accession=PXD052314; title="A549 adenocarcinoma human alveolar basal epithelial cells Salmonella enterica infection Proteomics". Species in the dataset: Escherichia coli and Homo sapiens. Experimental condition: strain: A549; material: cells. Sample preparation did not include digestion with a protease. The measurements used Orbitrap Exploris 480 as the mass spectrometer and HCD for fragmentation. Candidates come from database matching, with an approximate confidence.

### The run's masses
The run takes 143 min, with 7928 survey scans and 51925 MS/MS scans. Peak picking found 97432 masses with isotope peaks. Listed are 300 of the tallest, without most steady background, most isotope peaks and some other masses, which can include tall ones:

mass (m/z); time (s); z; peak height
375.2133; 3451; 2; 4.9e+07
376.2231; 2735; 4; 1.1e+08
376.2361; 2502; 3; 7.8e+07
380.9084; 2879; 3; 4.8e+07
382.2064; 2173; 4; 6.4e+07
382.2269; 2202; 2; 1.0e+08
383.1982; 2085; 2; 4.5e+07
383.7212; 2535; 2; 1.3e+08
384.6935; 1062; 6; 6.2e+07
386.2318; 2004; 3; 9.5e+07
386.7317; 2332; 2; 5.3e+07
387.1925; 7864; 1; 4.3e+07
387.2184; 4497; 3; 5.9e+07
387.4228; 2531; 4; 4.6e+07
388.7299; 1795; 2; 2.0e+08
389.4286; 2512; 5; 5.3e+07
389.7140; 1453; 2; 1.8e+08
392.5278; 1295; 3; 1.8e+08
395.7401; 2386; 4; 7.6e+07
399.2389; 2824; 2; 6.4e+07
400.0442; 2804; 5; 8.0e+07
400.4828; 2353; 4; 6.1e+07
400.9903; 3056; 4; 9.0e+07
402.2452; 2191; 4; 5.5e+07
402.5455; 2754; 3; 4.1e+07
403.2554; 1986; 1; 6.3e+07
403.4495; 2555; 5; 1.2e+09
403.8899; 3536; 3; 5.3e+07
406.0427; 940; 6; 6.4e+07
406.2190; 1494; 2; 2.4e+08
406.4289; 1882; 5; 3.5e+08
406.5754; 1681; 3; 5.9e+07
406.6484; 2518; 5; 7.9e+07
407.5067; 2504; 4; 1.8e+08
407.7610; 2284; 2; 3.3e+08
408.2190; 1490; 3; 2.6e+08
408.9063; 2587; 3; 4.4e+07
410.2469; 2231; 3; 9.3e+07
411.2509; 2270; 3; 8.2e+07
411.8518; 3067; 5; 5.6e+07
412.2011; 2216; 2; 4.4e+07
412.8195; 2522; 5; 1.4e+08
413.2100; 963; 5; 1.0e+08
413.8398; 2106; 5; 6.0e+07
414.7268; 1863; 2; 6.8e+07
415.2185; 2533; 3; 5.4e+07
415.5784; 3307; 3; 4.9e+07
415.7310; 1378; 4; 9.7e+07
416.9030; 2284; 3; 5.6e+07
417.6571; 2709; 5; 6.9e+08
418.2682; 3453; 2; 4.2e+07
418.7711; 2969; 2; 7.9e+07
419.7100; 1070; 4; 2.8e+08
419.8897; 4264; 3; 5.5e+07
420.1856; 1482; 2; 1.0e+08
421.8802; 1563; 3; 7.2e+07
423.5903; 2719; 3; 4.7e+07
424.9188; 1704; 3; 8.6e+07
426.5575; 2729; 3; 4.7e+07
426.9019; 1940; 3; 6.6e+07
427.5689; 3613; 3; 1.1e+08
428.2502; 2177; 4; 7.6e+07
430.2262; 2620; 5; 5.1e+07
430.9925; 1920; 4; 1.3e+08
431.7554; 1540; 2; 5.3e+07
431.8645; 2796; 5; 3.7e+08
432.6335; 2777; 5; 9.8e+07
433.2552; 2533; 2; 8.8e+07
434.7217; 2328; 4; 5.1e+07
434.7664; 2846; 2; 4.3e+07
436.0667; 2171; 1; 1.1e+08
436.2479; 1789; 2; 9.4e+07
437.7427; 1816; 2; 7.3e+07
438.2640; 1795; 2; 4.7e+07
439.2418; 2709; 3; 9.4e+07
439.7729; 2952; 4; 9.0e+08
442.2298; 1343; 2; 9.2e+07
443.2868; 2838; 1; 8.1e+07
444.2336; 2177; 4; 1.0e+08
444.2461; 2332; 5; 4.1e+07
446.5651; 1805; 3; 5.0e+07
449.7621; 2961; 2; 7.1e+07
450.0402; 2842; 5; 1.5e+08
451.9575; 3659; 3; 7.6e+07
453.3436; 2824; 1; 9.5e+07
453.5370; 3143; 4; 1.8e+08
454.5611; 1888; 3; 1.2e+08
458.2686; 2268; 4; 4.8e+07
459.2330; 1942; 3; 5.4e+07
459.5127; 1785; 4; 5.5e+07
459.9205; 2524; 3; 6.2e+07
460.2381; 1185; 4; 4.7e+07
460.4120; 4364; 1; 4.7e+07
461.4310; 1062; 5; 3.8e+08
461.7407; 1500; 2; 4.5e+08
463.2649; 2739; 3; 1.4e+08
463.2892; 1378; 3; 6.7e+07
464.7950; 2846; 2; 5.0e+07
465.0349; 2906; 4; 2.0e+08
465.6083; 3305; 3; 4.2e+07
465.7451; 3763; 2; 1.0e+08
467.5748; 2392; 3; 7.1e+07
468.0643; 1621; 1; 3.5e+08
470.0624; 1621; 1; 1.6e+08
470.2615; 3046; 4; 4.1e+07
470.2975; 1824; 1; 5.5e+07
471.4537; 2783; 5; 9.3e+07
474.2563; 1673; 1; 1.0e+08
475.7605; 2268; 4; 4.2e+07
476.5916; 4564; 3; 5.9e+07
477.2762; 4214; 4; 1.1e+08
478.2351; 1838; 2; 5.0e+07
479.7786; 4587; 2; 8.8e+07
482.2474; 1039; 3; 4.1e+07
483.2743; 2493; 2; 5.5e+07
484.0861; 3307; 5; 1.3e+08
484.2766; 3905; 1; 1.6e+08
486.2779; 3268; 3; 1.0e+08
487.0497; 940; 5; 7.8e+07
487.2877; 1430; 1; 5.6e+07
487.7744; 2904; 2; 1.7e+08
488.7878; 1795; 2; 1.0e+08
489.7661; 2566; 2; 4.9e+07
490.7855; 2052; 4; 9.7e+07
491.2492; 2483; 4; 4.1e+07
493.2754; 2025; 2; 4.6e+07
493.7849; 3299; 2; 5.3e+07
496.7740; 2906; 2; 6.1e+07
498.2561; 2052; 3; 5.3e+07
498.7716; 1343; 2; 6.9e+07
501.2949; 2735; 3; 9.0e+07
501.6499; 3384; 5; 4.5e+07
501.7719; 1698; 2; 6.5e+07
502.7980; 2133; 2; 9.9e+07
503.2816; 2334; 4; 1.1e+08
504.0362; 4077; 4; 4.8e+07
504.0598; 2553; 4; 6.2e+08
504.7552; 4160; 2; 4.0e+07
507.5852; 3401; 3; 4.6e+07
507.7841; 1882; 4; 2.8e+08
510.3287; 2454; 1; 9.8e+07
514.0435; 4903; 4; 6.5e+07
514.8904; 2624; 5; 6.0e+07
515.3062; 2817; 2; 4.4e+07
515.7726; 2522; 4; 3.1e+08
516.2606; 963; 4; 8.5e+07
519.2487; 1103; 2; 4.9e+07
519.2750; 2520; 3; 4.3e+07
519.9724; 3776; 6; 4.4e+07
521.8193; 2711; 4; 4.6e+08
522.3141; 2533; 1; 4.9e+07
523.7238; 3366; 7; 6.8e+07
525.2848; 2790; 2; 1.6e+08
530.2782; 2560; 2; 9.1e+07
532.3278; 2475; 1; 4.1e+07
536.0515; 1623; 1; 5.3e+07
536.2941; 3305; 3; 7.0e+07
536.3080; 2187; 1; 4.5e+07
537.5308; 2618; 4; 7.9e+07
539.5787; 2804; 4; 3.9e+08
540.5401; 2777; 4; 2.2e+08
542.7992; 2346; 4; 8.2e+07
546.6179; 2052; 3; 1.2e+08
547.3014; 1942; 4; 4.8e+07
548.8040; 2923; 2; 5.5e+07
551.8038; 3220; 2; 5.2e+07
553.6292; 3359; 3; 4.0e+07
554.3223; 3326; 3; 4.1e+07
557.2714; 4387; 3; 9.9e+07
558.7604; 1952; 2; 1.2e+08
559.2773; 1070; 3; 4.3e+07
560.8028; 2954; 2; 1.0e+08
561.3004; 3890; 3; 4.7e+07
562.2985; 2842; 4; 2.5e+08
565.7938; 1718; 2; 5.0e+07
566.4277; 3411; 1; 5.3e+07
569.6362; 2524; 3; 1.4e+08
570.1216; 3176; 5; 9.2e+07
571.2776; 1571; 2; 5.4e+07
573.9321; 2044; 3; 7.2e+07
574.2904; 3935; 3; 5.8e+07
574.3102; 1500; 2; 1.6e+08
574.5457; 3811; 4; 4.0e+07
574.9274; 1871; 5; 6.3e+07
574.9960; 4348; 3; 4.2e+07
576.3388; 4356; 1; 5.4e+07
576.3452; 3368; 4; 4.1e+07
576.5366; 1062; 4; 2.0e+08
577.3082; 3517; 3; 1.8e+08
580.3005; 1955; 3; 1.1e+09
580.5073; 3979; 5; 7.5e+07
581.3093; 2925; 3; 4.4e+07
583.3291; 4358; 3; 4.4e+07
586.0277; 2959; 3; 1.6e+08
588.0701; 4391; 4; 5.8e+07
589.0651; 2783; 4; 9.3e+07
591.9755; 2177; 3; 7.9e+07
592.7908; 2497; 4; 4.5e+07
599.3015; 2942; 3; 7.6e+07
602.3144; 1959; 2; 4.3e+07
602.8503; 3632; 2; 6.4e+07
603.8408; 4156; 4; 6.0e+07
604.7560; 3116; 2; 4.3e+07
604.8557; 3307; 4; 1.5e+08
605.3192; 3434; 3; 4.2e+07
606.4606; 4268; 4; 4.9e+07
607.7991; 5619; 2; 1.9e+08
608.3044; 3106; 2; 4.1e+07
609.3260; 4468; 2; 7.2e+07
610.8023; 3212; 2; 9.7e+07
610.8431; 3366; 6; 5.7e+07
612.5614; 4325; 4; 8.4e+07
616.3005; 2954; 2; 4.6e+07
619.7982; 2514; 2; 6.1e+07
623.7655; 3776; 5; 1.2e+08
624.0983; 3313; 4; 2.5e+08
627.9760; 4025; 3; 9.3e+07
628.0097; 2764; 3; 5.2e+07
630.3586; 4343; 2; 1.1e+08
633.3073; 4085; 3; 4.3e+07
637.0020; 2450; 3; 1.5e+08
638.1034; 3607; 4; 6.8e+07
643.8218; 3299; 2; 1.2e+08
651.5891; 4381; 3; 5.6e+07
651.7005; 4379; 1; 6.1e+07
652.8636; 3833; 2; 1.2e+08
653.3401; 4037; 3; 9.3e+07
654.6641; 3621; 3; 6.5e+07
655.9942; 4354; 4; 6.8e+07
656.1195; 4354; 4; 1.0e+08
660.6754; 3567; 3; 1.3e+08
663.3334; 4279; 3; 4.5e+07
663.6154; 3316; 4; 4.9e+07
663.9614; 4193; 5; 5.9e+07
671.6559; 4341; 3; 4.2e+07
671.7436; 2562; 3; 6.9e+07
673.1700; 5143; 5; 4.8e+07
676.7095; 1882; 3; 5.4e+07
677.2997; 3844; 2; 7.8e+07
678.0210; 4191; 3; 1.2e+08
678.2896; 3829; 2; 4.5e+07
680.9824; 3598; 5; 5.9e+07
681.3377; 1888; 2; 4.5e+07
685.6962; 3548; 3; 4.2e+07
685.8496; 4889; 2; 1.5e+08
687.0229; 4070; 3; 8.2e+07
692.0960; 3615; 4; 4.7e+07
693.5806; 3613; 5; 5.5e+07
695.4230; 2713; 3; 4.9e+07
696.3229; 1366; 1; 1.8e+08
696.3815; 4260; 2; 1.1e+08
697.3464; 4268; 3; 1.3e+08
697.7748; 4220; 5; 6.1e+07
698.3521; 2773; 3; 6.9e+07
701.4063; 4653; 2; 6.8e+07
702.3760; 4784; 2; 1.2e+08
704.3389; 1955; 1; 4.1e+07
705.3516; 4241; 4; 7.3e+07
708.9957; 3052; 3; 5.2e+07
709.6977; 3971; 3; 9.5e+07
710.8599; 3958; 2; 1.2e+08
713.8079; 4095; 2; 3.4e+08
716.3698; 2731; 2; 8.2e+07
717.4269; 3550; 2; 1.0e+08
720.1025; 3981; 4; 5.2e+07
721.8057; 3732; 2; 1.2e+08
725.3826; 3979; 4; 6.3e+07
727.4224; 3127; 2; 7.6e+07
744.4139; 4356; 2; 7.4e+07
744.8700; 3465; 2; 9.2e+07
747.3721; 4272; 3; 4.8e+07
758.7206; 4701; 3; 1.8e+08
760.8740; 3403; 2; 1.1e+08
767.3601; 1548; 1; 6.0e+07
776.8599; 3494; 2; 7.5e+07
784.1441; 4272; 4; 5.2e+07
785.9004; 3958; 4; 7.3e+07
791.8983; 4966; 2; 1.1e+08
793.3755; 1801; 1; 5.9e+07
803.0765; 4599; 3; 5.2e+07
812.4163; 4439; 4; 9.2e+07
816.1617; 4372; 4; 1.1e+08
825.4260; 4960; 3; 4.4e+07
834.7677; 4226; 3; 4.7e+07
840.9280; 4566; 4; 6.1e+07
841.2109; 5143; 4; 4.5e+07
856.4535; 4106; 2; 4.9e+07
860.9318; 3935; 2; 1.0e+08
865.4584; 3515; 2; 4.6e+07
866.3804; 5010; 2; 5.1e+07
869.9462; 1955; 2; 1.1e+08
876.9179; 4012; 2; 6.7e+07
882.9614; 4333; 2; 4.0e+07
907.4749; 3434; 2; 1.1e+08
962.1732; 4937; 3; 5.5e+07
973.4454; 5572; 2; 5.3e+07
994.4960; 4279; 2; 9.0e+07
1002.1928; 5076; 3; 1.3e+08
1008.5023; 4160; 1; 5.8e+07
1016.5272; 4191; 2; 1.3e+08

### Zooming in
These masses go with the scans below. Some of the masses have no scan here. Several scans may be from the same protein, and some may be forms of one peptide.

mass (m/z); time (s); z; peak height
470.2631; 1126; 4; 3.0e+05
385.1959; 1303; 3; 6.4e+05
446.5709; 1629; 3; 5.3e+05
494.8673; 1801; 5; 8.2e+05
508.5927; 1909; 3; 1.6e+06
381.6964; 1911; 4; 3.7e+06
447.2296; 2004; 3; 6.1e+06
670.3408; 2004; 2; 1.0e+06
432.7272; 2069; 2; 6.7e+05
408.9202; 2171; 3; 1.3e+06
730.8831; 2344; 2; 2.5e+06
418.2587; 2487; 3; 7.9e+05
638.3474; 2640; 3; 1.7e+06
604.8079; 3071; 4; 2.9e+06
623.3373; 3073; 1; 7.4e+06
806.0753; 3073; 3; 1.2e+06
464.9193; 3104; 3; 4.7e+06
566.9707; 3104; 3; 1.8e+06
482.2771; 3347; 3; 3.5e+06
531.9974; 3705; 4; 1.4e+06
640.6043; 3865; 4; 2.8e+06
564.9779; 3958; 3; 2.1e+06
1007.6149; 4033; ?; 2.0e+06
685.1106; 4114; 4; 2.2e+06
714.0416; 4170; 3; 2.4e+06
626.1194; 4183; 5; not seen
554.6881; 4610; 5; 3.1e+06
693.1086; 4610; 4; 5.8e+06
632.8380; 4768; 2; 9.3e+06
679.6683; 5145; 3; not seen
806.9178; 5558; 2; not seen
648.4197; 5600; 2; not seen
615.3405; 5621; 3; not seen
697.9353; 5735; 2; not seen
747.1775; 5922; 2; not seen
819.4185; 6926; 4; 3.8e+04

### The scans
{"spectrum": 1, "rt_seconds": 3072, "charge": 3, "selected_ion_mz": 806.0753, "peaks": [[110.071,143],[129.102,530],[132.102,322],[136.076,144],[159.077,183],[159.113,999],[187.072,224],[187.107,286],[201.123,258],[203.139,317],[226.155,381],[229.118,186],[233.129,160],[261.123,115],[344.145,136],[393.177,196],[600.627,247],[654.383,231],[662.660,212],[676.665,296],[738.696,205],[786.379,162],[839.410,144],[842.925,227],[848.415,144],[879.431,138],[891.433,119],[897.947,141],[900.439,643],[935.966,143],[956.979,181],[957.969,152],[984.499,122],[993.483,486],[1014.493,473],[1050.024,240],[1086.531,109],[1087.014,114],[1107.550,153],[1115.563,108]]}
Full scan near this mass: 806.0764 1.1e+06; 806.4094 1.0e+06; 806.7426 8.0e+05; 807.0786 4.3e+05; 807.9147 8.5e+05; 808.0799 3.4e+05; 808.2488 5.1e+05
Interpreted peaks: 132.10: y1; 203.14: y2; 1115.56: y20(2+); 187.11: b2; 879.43: b16(2+); 935.97: b17(2+); 993.48: b18(2+); 1050.02: b19(2+); 1107.55: b20(2+); 984.50: b18-H2O(2+); 159.11: a2; 344.15: internal DDI; 654.38: internal PKVETV
Match: SVPKVETVKSDNKDDDIDIDAI, high
Protein: Eukaryotic translation initiation factor 5 (EIF5, P55010)

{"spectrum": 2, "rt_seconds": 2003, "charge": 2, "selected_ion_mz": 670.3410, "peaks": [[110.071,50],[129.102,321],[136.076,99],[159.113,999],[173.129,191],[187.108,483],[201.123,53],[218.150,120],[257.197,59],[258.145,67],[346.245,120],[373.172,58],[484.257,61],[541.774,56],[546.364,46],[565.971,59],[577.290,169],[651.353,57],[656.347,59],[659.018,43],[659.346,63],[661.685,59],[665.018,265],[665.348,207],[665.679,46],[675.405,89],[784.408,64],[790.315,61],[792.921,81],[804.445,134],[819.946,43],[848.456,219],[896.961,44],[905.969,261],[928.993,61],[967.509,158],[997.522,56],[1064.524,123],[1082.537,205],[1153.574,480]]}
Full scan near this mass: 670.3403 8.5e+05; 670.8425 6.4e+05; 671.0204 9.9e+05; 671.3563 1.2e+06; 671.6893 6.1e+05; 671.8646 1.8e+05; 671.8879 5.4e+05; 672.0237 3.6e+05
Interpreted peaks: 218.15: y2; 346.25: y3; 546.36: y5; 675.41: y6; 804.45: y7; 967.51: y8; 484.26: y8(2+); 1082.54: y9; 541.77: y9(2+); 1153.57: y10; 577.29: y10(2+); 187.11: b2; 258.15: b3; 373.17: b4; 201.12: y2-NH3; 1064.52: y9-H2O; 159.11: a2; 257.20: internal KK; 136.08: Imm-Y
Match: SVADYEETVKKA, very high
Protein: Alpha-aminoadipic semialdehyde dehydrogenase (ALDH7A1, P49419)

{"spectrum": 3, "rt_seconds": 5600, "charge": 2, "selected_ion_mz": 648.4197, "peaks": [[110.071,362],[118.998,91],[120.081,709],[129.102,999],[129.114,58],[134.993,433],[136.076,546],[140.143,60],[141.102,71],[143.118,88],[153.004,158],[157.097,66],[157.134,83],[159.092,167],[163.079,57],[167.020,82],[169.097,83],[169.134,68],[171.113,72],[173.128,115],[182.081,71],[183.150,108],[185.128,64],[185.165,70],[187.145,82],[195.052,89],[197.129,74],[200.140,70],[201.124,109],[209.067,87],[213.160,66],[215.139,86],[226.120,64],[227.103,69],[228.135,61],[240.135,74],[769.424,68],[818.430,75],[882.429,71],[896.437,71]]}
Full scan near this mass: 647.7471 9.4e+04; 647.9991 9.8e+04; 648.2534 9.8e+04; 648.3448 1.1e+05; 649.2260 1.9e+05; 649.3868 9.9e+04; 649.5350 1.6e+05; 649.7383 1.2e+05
Interpreted peaks: none made
Match: not identified

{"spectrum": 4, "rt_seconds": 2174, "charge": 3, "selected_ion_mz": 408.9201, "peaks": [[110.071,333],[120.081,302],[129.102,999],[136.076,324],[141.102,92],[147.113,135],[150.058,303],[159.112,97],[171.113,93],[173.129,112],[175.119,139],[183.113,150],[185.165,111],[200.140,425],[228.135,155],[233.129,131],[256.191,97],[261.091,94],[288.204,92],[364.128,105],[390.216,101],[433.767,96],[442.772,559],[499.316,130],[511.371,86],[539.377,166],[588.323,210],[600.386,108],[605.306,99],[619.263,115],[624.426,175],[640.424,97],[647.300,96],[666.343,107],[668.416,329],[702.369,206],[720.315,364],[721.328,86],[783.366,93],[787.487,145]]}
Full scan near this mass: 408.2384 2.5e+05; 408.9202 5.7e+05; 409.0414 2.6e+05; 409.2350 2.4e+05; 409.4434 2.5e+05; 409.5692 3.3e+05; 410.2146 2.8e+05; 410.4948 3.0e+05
Interpreted peaks: 147.11: y1; 624.43: y5; 787.49: y6; 442.77: y7(2+); 499.32: y8(2+); 228.14: b2; 129.10: y1-H2O; 200.14: a2; 110.07: Imm-H; 136.08: Imm-Y
Match: NLLPYHKIVK, very high
Protein: Nardilysin (NRDC, O43847)

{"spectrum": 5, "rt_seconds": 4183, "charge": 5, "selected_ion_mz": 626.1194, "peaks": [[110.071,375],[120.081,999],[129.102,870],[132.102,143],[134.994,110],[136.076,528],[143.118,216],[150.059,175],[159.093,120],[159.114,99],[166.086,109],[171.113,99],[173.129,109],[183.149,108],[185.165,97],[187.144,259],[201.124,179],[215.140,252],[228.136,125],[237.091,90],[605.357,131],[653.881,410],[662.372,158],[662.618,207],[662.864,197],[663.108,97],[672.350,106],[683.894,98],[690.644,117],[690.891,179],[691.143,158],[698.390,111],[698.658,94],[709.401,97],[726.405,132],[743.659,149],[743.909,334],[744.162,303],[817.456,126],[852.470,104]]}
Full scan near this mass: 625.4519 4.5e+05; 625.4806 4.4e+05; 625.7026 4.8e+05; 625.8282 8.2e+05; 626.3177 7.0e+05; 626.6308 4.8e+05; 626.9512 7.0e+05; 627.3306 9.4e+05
Interpreted peaks: none made
Match: no reliable match

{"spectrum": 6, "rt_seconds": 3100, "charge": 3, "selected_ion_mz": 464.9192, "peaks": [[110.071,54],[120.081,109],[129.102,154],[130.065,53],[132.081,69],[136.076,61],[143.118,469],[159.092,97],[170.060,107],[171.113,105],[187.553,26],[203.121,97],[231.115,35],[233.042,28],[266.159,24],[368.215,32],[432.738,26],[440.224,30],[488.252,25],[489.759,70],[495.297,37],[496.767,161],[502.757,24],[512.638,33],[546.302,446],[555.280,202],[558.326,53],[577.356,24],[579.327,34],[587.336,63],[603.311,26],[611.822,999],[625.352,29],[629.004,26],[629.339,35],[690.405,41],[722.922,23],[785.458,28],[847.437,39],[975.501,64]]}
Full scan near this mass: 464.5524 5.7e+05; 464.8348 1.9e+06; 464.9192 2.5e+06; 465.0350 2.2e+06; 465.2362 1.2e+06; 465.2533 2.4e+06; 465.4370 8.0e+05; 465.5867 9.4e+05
Interpreted peaks: 579.33: y5; 368.22: y6(2+); 432.74: y7(2+); 496.77: y8(2+); 546.30: y9(2+); 611.82: y10(2+); 171.11: b2; 847.44: y7-NH3; 975.50: y8-NH3; 488.25: y8-NH3(2+); 603.31: y10-NH3(2+); 143.12: a2; 203.12: internal MV-CO; 231.12: internal MV; 120.08: Imm-F
Match: GLMVQERFGRSL, very high
Protein: Alpha-aminoadipic semialdehyde dehydrogenase (ALDH7A1, P49419)

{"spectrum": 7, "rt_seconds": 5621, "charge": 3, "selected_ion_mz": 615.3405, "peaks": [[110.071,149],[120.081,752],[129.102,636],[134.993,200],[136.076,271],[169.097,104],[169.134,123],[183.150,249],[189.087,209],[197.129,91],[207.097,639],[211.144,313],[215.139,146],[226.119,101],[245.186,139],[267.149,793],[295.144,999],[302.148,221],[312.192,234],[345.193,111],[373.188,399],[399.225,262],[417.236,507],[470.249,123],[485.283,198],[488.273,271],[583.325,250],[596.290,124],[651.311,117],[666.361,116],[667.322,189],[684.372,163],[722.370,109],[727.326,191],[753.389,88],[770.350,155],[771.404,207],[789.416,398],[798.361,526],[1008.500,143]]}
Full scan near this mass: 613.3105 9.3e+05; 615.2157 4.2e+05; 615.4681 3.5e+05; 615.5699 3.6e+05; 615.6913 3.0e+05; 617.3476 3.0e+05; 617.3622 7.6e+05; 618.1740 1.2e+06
Interpreted peaks: none made
Match: not identified

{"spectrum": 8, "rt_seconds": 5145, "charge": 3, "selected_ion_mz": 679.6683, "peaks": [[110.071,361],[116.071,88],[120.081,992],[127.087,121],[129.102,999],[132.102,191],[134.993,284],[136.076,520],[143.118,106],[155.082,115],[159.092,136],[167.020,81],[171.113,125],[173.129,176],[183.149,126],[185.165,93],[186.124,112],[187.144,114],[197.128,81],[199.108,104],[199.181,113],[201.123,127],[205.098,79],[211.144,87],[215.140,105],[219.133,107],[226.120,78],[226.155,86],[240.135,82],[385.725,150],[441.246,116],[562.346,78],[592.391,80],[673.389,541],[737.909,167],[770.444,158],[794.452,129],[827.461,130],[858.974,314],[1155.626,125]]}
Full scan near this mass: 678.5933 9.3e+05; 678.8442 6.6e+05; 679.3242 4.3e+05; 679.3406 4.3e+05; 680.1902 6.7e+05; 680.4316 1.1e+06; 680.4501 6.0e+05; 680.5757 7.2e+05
Interpreted peaks: none made
Match: no confident match

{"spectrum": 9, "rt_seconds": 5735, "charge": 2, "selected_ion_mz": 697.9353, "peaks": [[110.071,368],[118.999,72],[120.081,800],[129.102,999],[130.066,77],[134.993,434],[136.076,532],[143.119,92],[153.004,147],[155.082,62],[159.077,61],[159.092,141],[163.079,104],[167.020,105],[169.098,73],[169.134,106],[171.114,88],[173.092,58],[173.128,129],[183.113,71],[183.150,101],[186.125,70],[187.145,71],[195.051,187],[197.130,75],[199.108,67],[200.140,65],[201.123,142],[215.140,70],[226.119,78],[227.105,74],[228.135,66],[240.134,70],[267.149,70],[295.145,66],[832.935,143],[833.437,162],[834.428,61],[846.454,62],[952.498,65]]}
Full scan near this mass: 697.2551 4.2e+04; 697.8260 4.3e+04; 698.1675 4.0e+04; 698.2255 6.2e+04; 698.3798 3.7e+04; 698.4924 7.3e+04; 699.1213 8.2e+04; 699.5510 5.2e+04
Interpreted peaks: none made
Match: unidentified

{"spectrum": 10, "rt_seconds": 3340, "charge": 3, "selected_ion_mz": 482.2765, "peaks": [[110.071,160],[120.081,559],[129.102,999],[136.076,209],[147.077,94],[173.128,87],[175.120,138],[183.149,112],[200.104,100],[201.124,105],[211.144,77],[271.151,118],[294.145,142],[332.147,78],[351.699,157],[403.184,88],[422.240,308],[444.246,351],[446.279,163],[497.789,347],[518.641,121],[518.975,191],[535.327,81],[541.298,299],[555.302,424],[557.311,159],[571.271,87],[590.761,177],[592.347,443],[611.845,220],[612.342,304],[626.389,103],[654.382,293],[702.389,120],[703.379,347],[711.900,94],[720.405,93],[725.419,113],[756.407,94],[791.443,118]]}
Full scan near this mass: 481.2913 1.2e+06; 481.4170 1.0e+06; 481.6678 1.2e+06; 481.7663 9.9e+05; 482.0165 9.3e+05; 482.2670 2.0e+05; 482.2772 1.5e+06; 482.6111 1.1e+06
Interpreted peaks: 147.08: y1; 294.15: y2; 422.24: y3; 535.33: y4; 592.35: y5; 720.41: y6; 791.44: y7; 444.25: b4; 541.30: b5; 271.15: b5(2+); 654.38: b6; 725.42: b7; 703.38: y6-NH3; 626.39: a6; 183.15: internal LP-CO; 200.10: internal AQ; 211.14: internal LP; 446.28: internal GIKF; 120.08: Imm-F
Match: SKDLPLAQGIKFQ, very high
Protein: Alpha-aminoadipic semialdehyde dehydrogenase (ALDH7A1, P49419)

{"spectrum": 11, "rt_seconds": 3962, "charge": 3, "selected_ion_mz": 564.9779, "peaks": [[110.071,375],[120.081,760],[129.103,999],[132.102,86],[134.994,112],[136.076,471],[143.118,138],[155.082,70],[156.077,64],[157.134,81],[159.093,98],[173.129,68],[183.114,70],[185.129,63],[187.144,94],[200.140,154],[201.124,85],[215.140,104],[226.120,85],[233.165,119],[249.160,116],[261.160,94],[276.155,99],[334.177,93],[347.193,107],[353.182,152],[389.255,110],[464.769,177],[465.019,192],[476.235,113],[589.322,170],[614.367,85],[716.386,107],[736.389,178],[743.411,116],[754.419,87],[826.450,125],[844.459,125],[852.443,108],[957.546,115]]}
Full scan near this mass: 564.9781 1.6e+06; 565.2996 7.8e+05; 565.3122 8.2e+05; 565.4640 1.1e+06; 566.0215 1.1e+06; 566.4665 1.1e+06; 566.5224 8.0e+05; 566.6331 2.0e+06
Interpreted peaks: 276.16: y2; 347.19: y3; 476.24: y4; 589.32: y5; 736.39: y6; 389.26: b3; 614.37: b5; 743.41: b6; 844.46: b7; 957.55: b8; 826.45: b7-H2O; 120.08: Imm-F
Match: KLFPQETLFLEAKE, very high
Protein: FAS-associated factor 1 (FAF1, Q9UNN5)

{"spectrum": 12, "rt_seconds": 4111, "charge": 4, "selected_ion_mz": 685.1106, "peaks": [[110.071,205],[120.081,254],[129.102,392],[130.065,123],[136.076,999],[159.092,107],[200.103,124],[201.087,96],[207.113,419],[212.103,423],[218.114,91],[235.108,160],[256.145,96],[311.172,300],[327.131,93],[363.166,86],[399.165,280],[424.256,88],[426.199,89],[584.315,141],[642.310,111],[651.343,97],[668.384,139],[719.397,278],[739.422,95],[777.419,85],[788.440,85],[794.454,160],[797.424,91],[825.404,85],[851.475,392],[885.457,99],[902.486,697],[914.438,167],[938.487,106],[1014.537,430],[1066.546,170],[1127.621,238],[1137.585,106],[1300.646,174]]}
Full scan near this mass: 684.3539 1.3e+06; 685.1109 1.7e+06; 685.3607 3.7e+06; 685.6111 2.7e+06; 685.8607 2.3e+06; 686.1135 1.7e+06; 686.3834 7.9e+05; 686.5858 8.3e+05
Interpreted peaks: 218.11: y2; 584.32: y5; 794.45: y7; 851.48: y8; 1014.54: y9; 1127.62: y10; 719.40: y13(2+); 235.11: b2; 363.17: b3; 788.44: b7; 902.49: b8; 1300.65: b11; 200.10: y2-H2O; 201.09: y2-NH3; 777.42: y7-NH3; 885.46: b8-NH3; 642.31: b11-NH3(2+); 1137.59: b20-NH3(2+); 207.11: a2; 212.10: internal NP; 311.17: internal PNV; 327.13: internal DPN; 399.17: internal PWD; 424.26: internal PNVL; 426.20: internal DPNV; 110.07: Imm-H; 136.08: Imm-Y; 159.09: Imm-W
Match: YAQIRVGNPWDPNVLYGPLHTKQA, high
Protein: Alpha-aminoadipic semialdehyde dehydrogenase (ALDH7A1, P49419)

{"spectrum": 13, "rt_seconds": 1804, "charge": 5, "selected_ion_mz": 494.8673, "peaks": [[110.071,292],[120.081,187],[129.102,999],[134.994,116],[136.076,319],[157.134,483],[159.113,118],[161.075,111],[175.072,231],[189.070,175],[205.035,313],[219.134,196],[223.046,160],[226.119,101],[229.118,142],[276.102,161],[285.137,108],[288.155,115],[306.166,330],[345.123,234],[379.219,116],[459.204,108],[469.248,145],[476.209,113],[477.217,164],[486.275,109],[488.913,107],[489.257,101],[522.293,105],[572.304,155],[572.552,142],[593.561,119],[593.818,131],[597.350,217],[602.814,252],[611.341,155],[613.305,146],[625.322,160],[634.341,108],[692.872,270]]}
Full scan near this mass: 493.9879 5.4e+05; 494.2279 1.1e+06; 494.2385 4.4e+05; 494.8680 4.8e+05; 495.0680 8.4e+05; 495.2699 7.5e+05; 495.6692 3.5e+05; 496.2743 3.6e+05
Interpreted peaks: 522.29: y4; 602.81: y10(2+); 625.32: y16(3+); 597.35: b5; 229.12: y2-H2O; 593.82: y10-H2O(2+); 157.13: a2; 110.07: Imm-H; 120.08: Imm-F
Match: ALKFHPDKNKSPQAEEKFKEV, low
Protein: DnaJ homolog subfamily B member 4 (DNAJB4, Q9UDY4), if the peptide is right

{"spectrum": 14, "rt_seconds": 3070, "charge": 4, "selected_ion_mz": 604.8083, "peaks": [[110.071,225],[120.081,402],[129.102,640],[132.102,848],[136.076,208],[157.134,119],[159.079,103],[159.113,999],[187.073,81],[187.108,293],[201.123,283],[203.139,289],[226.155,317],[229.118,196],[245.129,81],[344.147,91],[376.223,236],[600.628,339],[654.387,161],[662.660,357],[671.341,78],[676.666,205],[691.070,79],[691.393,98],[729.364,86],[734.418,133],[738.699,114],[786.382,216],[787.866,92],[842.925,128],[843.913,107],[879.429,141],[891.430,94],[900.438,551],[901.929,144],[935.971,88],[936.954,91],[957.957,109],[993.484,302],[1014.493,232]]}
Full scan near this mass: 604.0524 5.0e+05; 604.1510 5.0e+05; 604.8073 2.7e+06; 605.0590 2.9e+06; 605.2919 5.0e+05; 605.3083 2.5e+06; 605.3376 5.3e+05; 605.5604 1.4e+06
The same neutral mass as scan 1, in a different charge state and at about the same time. Shared peaks include scan 1's b2, b16(2+), b17(2+), b18(2+), y1 and y2.
Interpreted peaks: 132.10: y1; 203.14: y2; 187.11: b2; 879.43: b16(2+); 935.97: b17(2+); 993.48: b18(2+); 662.66: b18(3+); 738.70: b20(3+); 159.11: a2; 344.15: internal DDI
Match: SVPKVETVKSDNKDDDIDIDAI, high
Protein: Eukaryotic translation initiation factor 5 (EIF5, P55010)

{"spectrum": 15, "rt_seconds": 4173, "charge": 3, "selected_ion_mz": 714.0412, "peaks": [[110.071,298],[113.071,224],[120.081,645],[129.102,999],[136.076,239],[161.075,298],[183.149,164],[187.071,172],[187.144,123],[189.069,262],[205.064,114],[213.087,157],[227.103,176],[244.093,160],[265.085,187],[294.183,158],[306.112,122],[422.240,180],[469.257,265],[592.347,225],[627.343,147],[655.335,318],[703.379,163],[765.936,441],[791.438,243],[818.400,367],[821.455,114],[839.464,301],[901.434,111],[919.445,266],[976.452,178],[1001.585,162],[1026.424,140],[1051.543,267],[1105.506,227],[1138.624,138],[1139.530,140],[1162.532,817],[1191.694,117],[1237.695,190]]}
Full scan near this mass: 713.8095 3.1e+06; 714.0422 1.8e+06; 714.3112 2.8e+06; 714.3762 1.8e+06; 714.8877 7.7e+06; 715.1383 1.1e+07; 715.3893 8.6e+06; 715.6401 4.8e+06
Compared with scan 10, the neutral mass is about 695.29 Da heavier. The peaks in common include scan 10's y3, y5 and y7. Moved by the same mass: scan 10's b4 to 1139.53 (b10 here).
Interpreted peaks: 422.24: y3; 592.35: y5; 791.44: y7; 1001.59: y9; 205.06: b2; 306.11: b3; 1139.53: b10; 703.38: y6-NH3; 120.08: Imm-F; 136.08: Imm-Y
Match: TCTINYSKDLPLAQGIKFQ, high
Protein: Alpha-aminoadipic semialdehyde dehydrogenase (ALDH7A1, P49419)

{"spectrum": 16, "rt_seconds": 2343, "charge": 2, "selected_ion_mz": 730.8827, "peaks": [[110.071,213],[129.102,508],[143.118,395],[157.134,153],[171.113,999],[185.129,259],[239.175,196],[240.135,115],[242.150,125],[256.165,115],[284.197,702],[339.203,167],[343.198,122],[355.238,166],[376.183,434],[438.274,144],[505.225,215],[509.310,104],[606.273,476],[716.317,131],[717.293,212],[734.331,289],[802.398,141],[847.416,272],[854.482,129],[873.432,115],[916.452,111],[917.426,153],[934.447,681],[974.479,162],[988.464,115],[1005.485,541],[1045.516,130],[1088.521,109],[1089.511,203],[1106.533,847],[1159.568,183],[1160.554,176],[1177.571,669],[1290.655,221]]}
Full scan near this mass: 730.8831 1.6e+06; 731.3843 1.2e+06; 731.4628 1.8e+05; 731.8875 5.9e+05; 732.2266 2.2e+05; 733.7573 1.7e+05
Interpreted peaks: 376.18: y3; 505.23: y4; 606.27: y5; 734.33: y6; 847.42: y7; 934.45: y8; 1005.49: y9; 1106.53: y10; 1177.57: y11; 1290.66: y12; 171.11: b2; 284.20: b3; 355.24: b4; 716.32: y6-H2O; 917.43: y8-NH3; 988.46: y9-NH3; 1088.52: y10-H2O; 1089.51: y10-NH3; 1159.57: y11-H2O; 1160.55: y11-NH3; 438.27: b5-H2O; 509.31: b6-H2O; 143.12: a2; 157.13: internal AL-CO; 185.13: internal AL; 242.15: internal LQ; 256.17: internal ALA; 343.20: internal LQT
Match: VALATASLQTEKDN, very high
Protein: GA-binding protein alpha chain (GABPA, Q06546)

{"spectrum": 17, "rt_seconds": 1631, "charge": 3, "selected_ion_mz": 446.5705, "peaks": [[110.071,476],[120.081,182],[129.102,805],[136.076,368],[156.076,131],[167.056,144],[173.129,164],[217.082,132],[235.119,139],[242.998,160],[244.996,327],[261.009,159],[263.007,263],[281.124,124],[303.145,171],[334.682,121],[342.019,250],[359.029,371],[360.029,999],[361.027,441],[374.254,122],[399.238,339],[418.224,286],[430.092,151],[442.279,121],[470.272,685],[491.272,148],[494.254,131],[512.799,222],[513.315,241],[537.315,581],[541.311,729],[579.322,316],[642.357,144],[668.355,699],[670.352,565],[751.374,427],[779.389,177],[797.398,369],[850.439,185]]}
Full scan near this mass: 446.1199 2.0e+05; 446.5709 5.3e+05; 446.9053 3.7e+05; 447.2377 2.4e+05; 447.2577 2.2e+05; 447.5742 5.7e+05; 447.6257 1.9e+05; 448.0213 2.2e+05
Interpreted peaks: 374.25: y3; 537.32: y4; 668.36: y5; 334.68: y5(2+); 797.40: y6; 399.24: b3; 470.27: b4; 541.31: b5; 670.35: b6; 779.39: y6-H2O; 442.28: a4; 513.32: a5; 642.36: a6; 136.08: Imm-Y
Match: RLEAAEMYRKA, very high
Protein: Uridine 5'-monophosphate synthase (UMPS, P11172)

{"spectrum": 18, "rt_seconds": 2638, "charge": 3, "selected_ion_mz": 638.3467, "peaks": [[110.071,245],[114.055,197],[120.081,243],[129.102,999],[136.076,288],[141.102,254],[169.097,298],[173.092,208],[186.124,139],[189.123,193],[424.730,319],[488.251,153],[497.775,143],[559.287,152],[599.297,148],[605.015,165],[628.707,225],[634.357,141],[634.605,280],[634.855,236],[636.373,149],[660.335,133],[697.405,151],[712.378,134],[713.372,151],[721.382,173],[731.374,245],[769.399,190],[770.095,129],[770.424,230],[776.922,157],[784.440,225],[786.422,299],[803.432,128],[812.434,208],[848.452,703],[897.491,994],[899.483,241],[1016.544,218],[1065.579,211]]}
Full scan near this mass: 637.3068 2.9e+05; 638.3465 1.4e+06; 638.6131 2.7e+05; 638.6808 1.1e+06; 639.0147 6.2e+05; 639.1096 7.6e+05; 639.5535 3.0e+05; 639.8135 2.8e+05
Interpreted peaks: 189.12: y2; 636.37: y6; 848.45: y8; 424.73: y8(2+); 1016.54: y10; 114.06: b1; 712.38: b7; 769.40: b8; 897.49: b9; 497.78: b10(2+); 1065.58: b11; 776.92: b15(2+); 812.43: b16(2+); 803.43: b16-H2O(2+); 173.09: a2; 141.10: internal PA-CO; 169.10: internal PA; 186.12: internal GK; 488.25: internal PDFK; 559.29: internal PDFKA; 660.34: internal PDFKAT; 120.08: Imm-F
Match: [Acetyl]-ASGNARIGKPAPDFKATAV, very high
Protein: Peroxiredoxin-2 (PRDX2, P32119)

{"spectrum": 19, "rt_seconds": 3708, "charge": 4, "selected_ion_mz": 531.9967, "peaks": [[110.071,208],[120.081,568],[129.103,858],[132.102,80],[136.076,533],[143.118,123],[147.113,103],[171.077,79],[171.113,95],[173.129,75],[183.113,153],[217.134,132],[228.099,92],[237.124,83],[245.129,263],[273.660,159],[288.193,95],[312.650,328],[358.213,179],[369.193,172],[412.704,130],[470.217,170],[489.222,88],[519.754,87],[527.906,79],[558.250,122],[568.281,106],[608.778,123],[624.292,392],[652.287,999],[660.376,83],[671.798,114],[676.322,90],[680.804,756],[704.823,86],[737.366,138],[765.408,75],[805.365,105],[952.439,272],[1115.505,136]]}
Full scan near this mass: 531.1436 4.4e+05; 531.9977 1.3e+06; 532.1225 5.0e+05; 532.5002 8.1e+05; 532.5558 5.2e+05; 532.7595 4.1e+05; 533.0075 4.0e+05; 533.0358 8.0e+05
Interpreted peaks: none made
Match: not identified

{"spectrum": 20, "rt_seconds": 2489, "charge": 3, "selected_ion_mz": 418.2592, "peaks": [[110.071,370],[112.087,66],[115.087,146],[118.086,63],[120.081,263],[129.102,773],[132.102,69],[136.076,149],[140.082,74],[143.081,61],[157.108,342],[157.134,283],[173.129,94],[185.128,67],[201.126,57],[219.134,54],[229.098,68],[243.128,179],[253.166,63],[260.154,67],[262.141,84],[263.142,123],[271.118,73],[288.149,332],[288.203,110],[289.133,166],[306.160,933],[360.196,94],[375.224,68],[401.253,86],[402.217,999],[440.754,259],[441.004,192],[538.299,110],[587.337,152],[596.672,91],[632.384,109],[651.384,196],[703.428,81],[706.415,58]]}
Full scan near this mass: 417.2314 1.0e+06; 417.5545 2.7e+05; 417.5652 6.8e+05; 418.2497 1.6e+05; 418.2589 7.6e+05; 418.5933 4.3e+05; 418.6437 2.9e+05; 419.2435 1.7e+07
Interpreted peaks: 262.14: y2; 375.22: y3; 143.08: b2; 115.09: a2
Match: AAQVKAPLVLKD, high
Protein: Parkinson disease protein 7 (PARK7, Q99497)

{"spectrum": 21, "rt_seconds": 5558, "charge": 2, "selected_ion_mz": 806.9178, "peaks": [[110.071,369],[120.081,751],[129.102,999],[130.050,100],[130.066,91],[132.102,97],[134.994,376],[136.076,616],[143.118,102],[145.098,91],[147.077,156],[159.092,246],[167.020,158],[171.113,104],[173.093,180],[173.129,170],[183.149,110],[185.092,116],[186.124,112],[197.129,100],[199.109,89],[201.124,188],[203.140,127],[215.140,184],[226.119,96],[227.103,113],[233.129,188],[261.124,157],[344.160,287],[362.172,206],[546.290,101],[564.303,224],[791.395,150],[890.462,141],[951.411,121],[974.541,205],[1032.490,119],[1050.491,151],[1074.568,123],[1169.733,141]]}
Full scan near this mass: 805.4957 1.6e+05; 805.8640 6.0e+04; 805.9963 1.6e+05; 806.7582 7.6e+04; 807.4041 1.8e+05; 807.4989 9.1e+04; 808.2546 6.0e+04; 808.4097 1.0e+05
Interpreted peaks: none made
Match: none found

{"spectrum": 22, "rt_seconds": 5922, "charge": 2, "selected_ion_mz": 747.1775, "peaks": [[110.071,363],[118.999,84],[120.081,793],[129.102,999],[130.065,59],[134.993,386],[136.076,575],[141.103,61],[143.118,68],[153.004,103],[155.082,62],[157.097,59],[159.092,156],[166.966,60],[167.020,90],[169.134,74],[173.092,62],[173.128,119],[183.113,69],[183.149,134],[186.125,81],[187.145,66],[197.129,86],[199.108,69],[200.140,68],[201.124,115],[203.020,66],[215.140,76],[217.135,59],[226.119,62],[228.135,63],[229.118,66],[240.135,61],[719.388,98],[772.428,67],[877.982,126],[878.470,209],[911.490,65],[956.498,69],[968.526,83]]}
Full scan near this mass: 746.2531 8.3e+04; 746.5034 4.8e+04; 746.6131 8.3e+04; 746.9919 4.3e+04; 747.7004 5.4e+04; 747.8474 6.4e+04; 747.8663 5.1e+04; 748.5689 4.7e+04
Interpreted peaks: none made
Match: unassigned

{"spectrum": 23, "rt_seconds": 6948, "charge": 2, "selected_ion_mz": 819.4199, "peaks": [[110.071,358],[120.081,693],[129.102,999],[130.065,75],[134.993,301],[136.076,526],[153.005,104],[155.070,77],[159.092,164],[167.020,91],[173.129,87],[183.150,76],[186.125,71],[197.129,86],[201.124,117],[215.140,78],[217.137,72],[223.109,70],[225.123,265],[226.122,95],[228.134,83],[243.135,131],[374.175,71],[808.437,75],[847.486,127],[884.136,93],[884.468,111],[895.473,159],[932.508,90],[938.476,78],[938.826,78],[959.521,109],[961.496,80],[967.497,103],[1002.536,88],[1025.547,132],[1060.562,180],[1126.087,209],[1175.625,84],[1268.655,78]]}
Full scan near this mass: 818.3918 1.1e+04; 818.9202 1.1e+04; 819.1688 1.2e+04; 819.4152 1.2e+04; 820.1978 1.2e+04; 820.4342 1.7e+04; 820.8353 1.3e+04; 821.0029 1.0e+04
Interpreted peaks: none made
Match: no confident match

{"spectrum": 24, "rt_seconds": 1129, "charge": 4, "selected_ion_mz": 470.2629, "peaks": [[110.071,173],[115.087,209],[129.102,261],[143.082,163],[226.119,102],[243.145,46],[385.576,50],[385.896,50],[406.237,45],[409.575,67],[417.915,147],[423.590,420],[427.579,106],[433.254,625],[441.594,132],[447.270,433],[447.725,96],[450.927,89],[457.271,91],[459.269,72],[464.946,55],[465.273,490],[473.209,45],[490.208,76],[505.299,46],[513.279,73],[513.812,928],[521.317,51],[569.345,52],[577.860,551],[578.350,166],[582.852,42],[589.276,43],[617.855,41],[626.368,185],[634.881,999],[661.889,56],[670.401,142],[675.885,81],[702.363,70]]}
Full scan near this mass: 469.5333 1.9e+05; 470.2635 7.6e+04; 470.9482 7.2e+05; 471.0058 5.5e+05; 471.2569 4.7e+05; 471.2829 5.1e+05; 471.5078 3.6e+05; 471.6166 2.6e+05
Interpreted peaks: none made
Match: unassigned

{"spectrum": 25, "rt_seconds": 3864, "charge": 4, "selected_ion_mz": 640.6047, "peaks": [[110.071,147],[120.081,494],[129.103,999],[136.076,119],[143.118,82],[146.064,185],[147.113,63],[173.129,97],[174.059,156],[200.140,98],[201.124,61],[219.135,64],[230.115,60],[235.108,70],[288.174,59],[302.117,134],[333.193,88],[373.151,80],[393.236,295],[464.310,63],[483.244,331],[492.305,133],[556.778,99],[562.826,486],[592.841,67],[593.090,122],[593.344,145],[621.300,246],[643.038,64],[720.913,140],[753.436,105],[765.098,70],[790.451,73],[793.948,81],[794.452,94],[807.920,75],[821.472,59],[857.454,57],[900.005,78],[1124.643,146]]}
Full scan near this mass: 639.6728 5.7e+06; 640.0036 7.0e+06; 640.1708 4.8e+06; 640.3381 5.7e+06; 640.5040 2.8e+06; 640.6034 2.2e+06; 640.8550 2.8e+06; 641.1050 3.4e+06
Interpreted peaks: 1124.64: y11; 562.83: y11(2+); 720.91: y14(2+); 900.01: y18(2+); 643.04: y19(3+); 753.44: y22(3+); 174.06: b1; 302.12: b2; 373.15: b3; 146.06: a1; 120.08: Imm-F
Match: [Acetyl]-MQAFLKGTSISTKPPLTKDRGVAA, high
Protein: Replication factor C subunit 4 (RFC4, P35249)

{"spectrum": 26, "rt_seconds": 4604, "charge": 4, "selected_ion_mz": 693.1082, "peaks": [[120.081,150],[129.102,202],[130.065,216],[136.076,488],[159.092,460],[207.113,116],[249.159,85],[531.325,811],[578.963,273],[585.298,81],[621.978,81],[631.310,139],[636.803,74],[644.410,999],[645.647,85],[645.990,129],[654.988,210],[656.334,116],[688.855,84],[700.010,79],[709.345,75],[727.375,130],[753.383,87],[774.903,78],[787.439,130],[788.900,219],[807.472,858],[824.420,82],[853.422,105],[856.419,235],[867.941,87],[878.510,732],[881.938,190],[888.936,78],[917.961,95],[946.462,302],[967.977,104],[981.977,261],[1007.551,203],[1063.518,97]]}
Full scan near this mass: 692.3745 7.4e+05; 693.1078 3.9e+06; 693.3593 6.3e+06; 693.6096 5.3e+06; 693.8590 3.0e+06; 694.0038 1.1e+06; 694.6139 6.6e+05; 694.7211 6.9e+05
Interpreted peaks: 531.33: y5; 644.41: y6; 807.47: y7; 878.51: y8; 1007.55: y9; 585.30: b5; 656.33: b6; 727.38: b7; 856.42: b8; 753.38: b13(2+); 788.90: b14(2+); 881.94: b15(2+); 946.46: b16(2+); 631.31: b16(3+); 981.98: b17(2+); 654.99: b17(3+); 1063.52: b18(2+); 709.35: b18(3+); 688.86: parent-NH3(4+); 136.08: Imm-Y; 159.09: Imm-W
Match: ADRLEAAEMYRKAAWEAYLSRLGV, high
Protein: Uridine 5'-monophosphate synthase (UMPS, P11172)

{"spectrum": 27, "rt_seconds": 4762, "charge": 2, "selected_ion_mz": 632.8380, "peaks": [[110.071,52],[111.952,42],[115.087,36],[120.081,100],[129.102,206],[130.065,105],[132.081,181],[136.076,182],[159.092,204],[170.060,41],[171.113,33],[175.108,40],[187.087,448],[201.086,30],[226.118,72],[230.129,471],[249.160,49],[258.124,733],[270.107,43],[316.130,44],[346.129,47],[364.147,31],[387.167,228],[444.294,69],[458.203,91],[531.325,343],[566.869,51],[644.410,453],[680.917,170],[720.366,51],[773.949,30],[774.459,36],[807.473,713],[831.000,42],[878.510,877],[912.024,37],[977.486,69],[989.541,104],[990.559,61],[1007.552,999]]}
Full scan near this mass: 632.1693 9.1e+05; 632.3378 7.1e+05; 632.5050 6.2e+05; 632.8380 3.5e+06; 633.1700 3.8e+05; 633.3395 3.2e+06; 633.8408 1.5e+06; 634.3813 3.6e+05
Compared with scan 26, the neutral mass is about 1504.74 Da lighter. Shared peaks include that scan's y5, y6, y7, y8 and y9.
Interpreted peaks: 175.11: y2; 444.29: y4; 531.33: y5; 644.41: y6; 807.47: y7; 878.51: y8; 1007.55: y9; 258.12: b2; 387.17: b3; 458.20: b4; 977.49: b8; 989.54: y9-H2O; 230.13: a2; 171.11: internal LG; 201.09: internal EA; 316.13: internal WE; 136.08: Imm-Y; 159.09: Imm-W
Match: AWEAYLSRLGV, very high
Protein: Uridine 5'-monophosphate synthase (UMPS, P11172)

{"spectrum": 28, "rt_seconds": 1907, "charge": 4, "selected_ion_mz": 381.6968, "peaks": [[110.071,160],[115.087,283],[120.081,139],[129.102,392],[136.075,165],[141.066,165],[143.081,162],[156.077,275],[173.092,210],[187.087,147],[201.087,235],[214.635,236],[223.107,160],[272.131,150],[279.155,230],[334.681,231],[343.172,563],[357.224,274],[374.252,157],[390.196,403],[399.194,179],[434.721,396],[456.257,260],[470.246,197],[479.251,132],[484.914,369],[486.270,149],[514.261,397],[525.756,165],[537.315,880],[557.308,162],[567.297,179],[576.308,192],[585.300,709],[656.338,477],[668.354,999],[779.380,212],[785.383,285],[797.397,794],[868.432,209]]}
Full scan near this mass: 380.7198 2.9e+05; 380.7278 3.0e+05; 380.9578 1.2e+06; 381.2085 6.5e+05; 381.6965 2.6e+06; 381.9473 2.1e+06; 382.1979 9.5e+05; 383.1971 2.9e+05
Against scan 17, this peptide measures about 186.07 Da heavier. Recurring here: scan 17's y3, y4, y5, y5(2+) and y6. Moved by the same mass: that scan's b3 to 585.30 (b5 here), b4 to 656.34 (b6 here).
Interpreted peaks: 374.25: y3; 537.32: y4; 668.35: y5; 334.68: y5(2+); 797.40: y6; 868.43: y7; 434.72: y7(2+); 484.91: y12(3+); 343.17: b3; 456.26: b4; 585.30: b5; 656.34: b6; 357.22: y3-NH3; 779.38: y6-H2O; 390.20: y6-H2O(2+); 525.76: y9-H2O(2+); 557.31: a5; 115.09: internal AA-CO; 143.08: internal AA; 173.09: internal EA-CO; 201.09: internal EA; 514.26: internal DRLE; 136.08: Imm-Y
Match: ADRLEAAEMYRKA, very high
Protein: Uridine 5'-monophosphate synthase (UMPS, P11172)

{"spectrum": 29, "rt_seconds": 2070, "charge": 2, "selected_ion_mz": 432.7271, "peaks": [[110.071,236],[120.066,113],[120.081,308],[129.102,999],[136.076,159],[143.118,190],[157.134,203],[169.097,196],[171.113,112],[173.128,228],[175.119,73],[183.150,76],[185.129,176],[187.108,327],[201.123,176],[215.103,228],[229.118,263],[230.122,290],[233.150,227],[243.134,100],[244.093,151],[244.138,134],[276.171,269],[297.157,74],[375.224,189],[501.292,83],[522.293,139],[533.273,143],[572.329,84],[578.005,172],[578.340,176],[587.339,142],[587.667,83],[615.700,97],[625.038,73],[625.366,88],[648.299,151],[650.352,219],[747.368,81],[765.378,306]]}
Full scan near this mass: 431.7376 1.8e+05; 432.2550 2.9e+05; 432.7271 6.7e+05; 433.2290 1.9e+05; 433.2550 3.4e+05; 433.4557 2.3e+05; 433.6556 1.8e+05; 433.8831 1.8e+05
Interpreted peaks: 375.22: y3; 522.29: y4; 650.35: y6; 765.38: y7; 215.10: b2; 747.37: b7; 229.12: y2-H2O; 187.11: a2; 244.09: internal DGA; 120.08: Imm-F
Match: VDGAFKEV, very high
Protein: Peroxiredoxin-2 (PRDX2, P32119)

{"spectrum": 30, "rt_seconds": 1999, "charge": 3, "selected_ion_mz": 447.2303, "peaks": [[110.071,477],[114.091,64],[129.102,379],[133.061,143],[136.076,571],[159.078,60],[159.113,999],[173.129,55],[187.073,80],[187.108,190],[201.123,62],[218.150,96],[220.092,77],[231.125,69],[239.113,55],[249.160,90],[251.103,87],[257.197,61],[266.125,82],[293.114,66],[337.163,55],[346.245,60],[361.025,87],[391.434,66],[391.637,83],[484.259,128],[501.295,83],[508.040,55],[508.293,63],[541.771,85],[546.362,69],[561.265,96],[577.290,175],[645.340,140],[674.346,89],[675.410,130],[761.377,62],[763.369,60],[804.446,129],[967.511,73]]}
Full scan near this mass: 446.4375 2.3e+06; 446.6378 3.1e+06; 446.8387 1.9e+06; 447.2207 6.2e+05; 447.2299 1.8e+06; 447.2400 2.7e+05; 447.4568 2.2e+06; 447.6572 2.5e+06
Same neutral mass as scan 2, at another charge and at about the same time. Recurring here: scan 2's y3, y5, y6, y7, y8, y8(2+), y9(2+) and y10(2+).
Interpreted peaks: 218.15: y2; 346.25: y3; 546.36: y5; 675.41: y6; 804.45: y7; 967.51: y8; 484.26: y8(2+); 541.77: y9(2+); 577.29: y10(2+); 187.11: b2; 201.12: y2-NH3; 159.11: a2; 159.08: internal AD-CO; 187.07: internal AD; 257.20: internal KK; 293.11: internal YE; 136.08: Imm-Y
Match: SVADYEETVKKA, very high
Protein: Alpha-aminoadipic semialdehyde dehydrogenase (ALDH7A1, P49419)

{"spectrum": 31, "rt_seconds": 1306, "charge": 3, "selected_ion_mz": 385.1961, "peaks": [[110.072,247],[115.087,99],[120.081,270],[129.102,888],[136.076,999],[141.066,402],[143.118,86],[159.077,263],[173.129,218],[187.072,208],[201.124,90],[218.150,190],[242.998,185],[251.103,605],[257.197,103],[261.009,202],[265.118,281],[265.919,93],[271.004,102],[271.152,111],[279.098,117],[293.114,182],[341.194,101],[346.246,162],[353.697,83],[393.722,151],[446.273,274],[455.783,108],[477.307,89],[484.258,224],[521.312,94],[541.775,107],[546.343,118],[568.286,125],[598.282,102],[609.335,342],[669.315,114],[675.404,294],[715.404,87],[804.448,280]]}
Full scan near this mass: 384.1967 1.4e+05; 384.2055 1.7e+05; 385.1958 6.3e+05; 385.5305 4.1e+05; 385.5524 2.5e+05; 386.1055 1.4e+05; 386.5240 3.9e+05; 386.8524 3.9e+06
Against scan 2, this peptide measures about 186.10 Da lighter. Recurring here: scan 2's y2, y3, y6, y7, y8(2+) and y9(2+). Moved by the same mass: that scan's b4 to 187.07 (b2 here).
Interpreted peaks: 218.15: y2; 346.25: y3; 675.40: y6; 804.45: y7; 484.26: y8(2+); 541.78: y9(2+); 187.07: b2; 201.12: y2-NH3; 393.72: y7-H2O(2+); 159.08: a2; 136.08: Imm-Y
Match: ADYEETVKKA, very high
Protein: Alpha-aminoadipic semialdehyde dehydrogenase (ALDH7A1, P49419)

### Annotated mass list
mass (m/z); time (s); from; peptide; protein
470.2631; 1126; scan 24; unlabelled; -
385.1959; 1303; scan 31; ADYEETVKKA; ALDH7A1
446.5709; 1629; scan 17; RLEAAEMYRKA; UMPS
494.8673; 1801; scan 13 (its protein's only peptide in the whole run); ALKFHPDKNKSPQAEEKFKEV (uncertain); DNAJB4, if the peptide is right (rests on one peptide)
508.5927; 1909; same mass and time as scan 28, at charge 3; ADRLEAAEMYRKA; UMPS
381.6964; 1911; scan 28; ADRLEAAEMYRKA; UMPS
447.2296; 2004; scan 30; SVADYEETVKKA; ALDH7A1
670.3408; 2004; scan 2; SVADYEETVKKA; ALDH7A1
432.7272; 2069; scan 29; VDGAFKEV; PRDX2
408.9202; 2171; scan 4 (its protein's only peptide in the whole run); NLLPYHKIVK; NRDC (rests on one peptide)
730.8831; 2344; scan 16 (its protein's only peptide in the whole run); VALATASLQTEKDN; GABPA (rests on one peptide)
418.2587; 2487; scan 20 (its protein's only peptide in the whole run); AAQVKAPLVLKD; PARK7 (rests on one peptide)
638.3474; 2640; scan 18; [Acetyl]-ASGNARIGKPAPDFKATAV; PRDX2
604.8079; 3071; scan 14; SVPKVETVKSDNKDDDIDIDAI; EIF5
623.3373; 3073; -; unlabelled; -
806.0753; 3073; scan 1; SVPKVETVKSDNKDDDIDIDAI; EIF5
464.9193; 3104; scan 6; GLMVQERFGRSL; ALDH7A1
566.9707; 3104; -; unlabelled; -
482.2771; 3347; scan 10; SKDLPLAQGIKFQ; ALDH7A1
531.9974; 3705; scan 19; unlabelled; -
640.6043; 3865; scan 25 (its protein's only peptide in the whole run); [Acetyl]-MQAFLKGTSISTKPPLTKDRGVAA; RFC4 (rests on one peptide)
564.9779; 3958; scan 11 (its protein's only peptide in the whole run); KLFPQETLFLEAKE; FAF1 (rests on one peptide)
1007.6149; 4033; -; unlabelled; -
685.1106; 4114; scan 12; YAQIRVGNPWDPNVLYGPLHTKQA; ALDH7A1
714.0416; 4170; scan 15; TCTINYSKDLPLAQGIKFQ; ALDH7A1
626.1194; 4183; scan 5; unlabelled; -
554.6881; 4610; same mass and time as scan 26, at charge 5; ADRLEAAEMYRKAAWEAYLSRLGV; UMPS
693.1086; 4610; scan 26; ADRLEAAEMYRKAAWEAYLSRLGV; UMPS
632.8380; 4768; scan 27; AWEAYLSRLGV; UMPS
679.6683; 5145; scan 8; unlabelled; -
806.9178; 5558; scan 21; unlabelled; -
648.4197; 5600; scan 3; unlabelled; -
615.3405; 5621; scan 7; unlabelled; -
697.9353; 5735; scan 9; unlabelled; -
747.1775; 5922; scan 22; unlabelled; -
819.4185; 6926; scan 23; unlabelled; -

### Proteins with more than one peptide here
- Scans 2, 6, 10, 12, 15, 30 and 31: 6 peptides of Alpha-aminoadipic semialdehyde dehydrogenase (ALDH7A1, P49419). These scans cover residues 84-95, 283-294, 354-377 and 521-539 of its 539 residues.
- Scans 17, 26, 27 and 28: 4 peptides of Uridine 5'-monophosphate synthase (UMPS, P11172). These scans cover residues 457-480 of its 480 residues.
- Scans 18 and 29: 2 peptides of Peroxiredoxin-2 (PRDX2, P32119). These scans cover residues 2-28 of its 198 residues.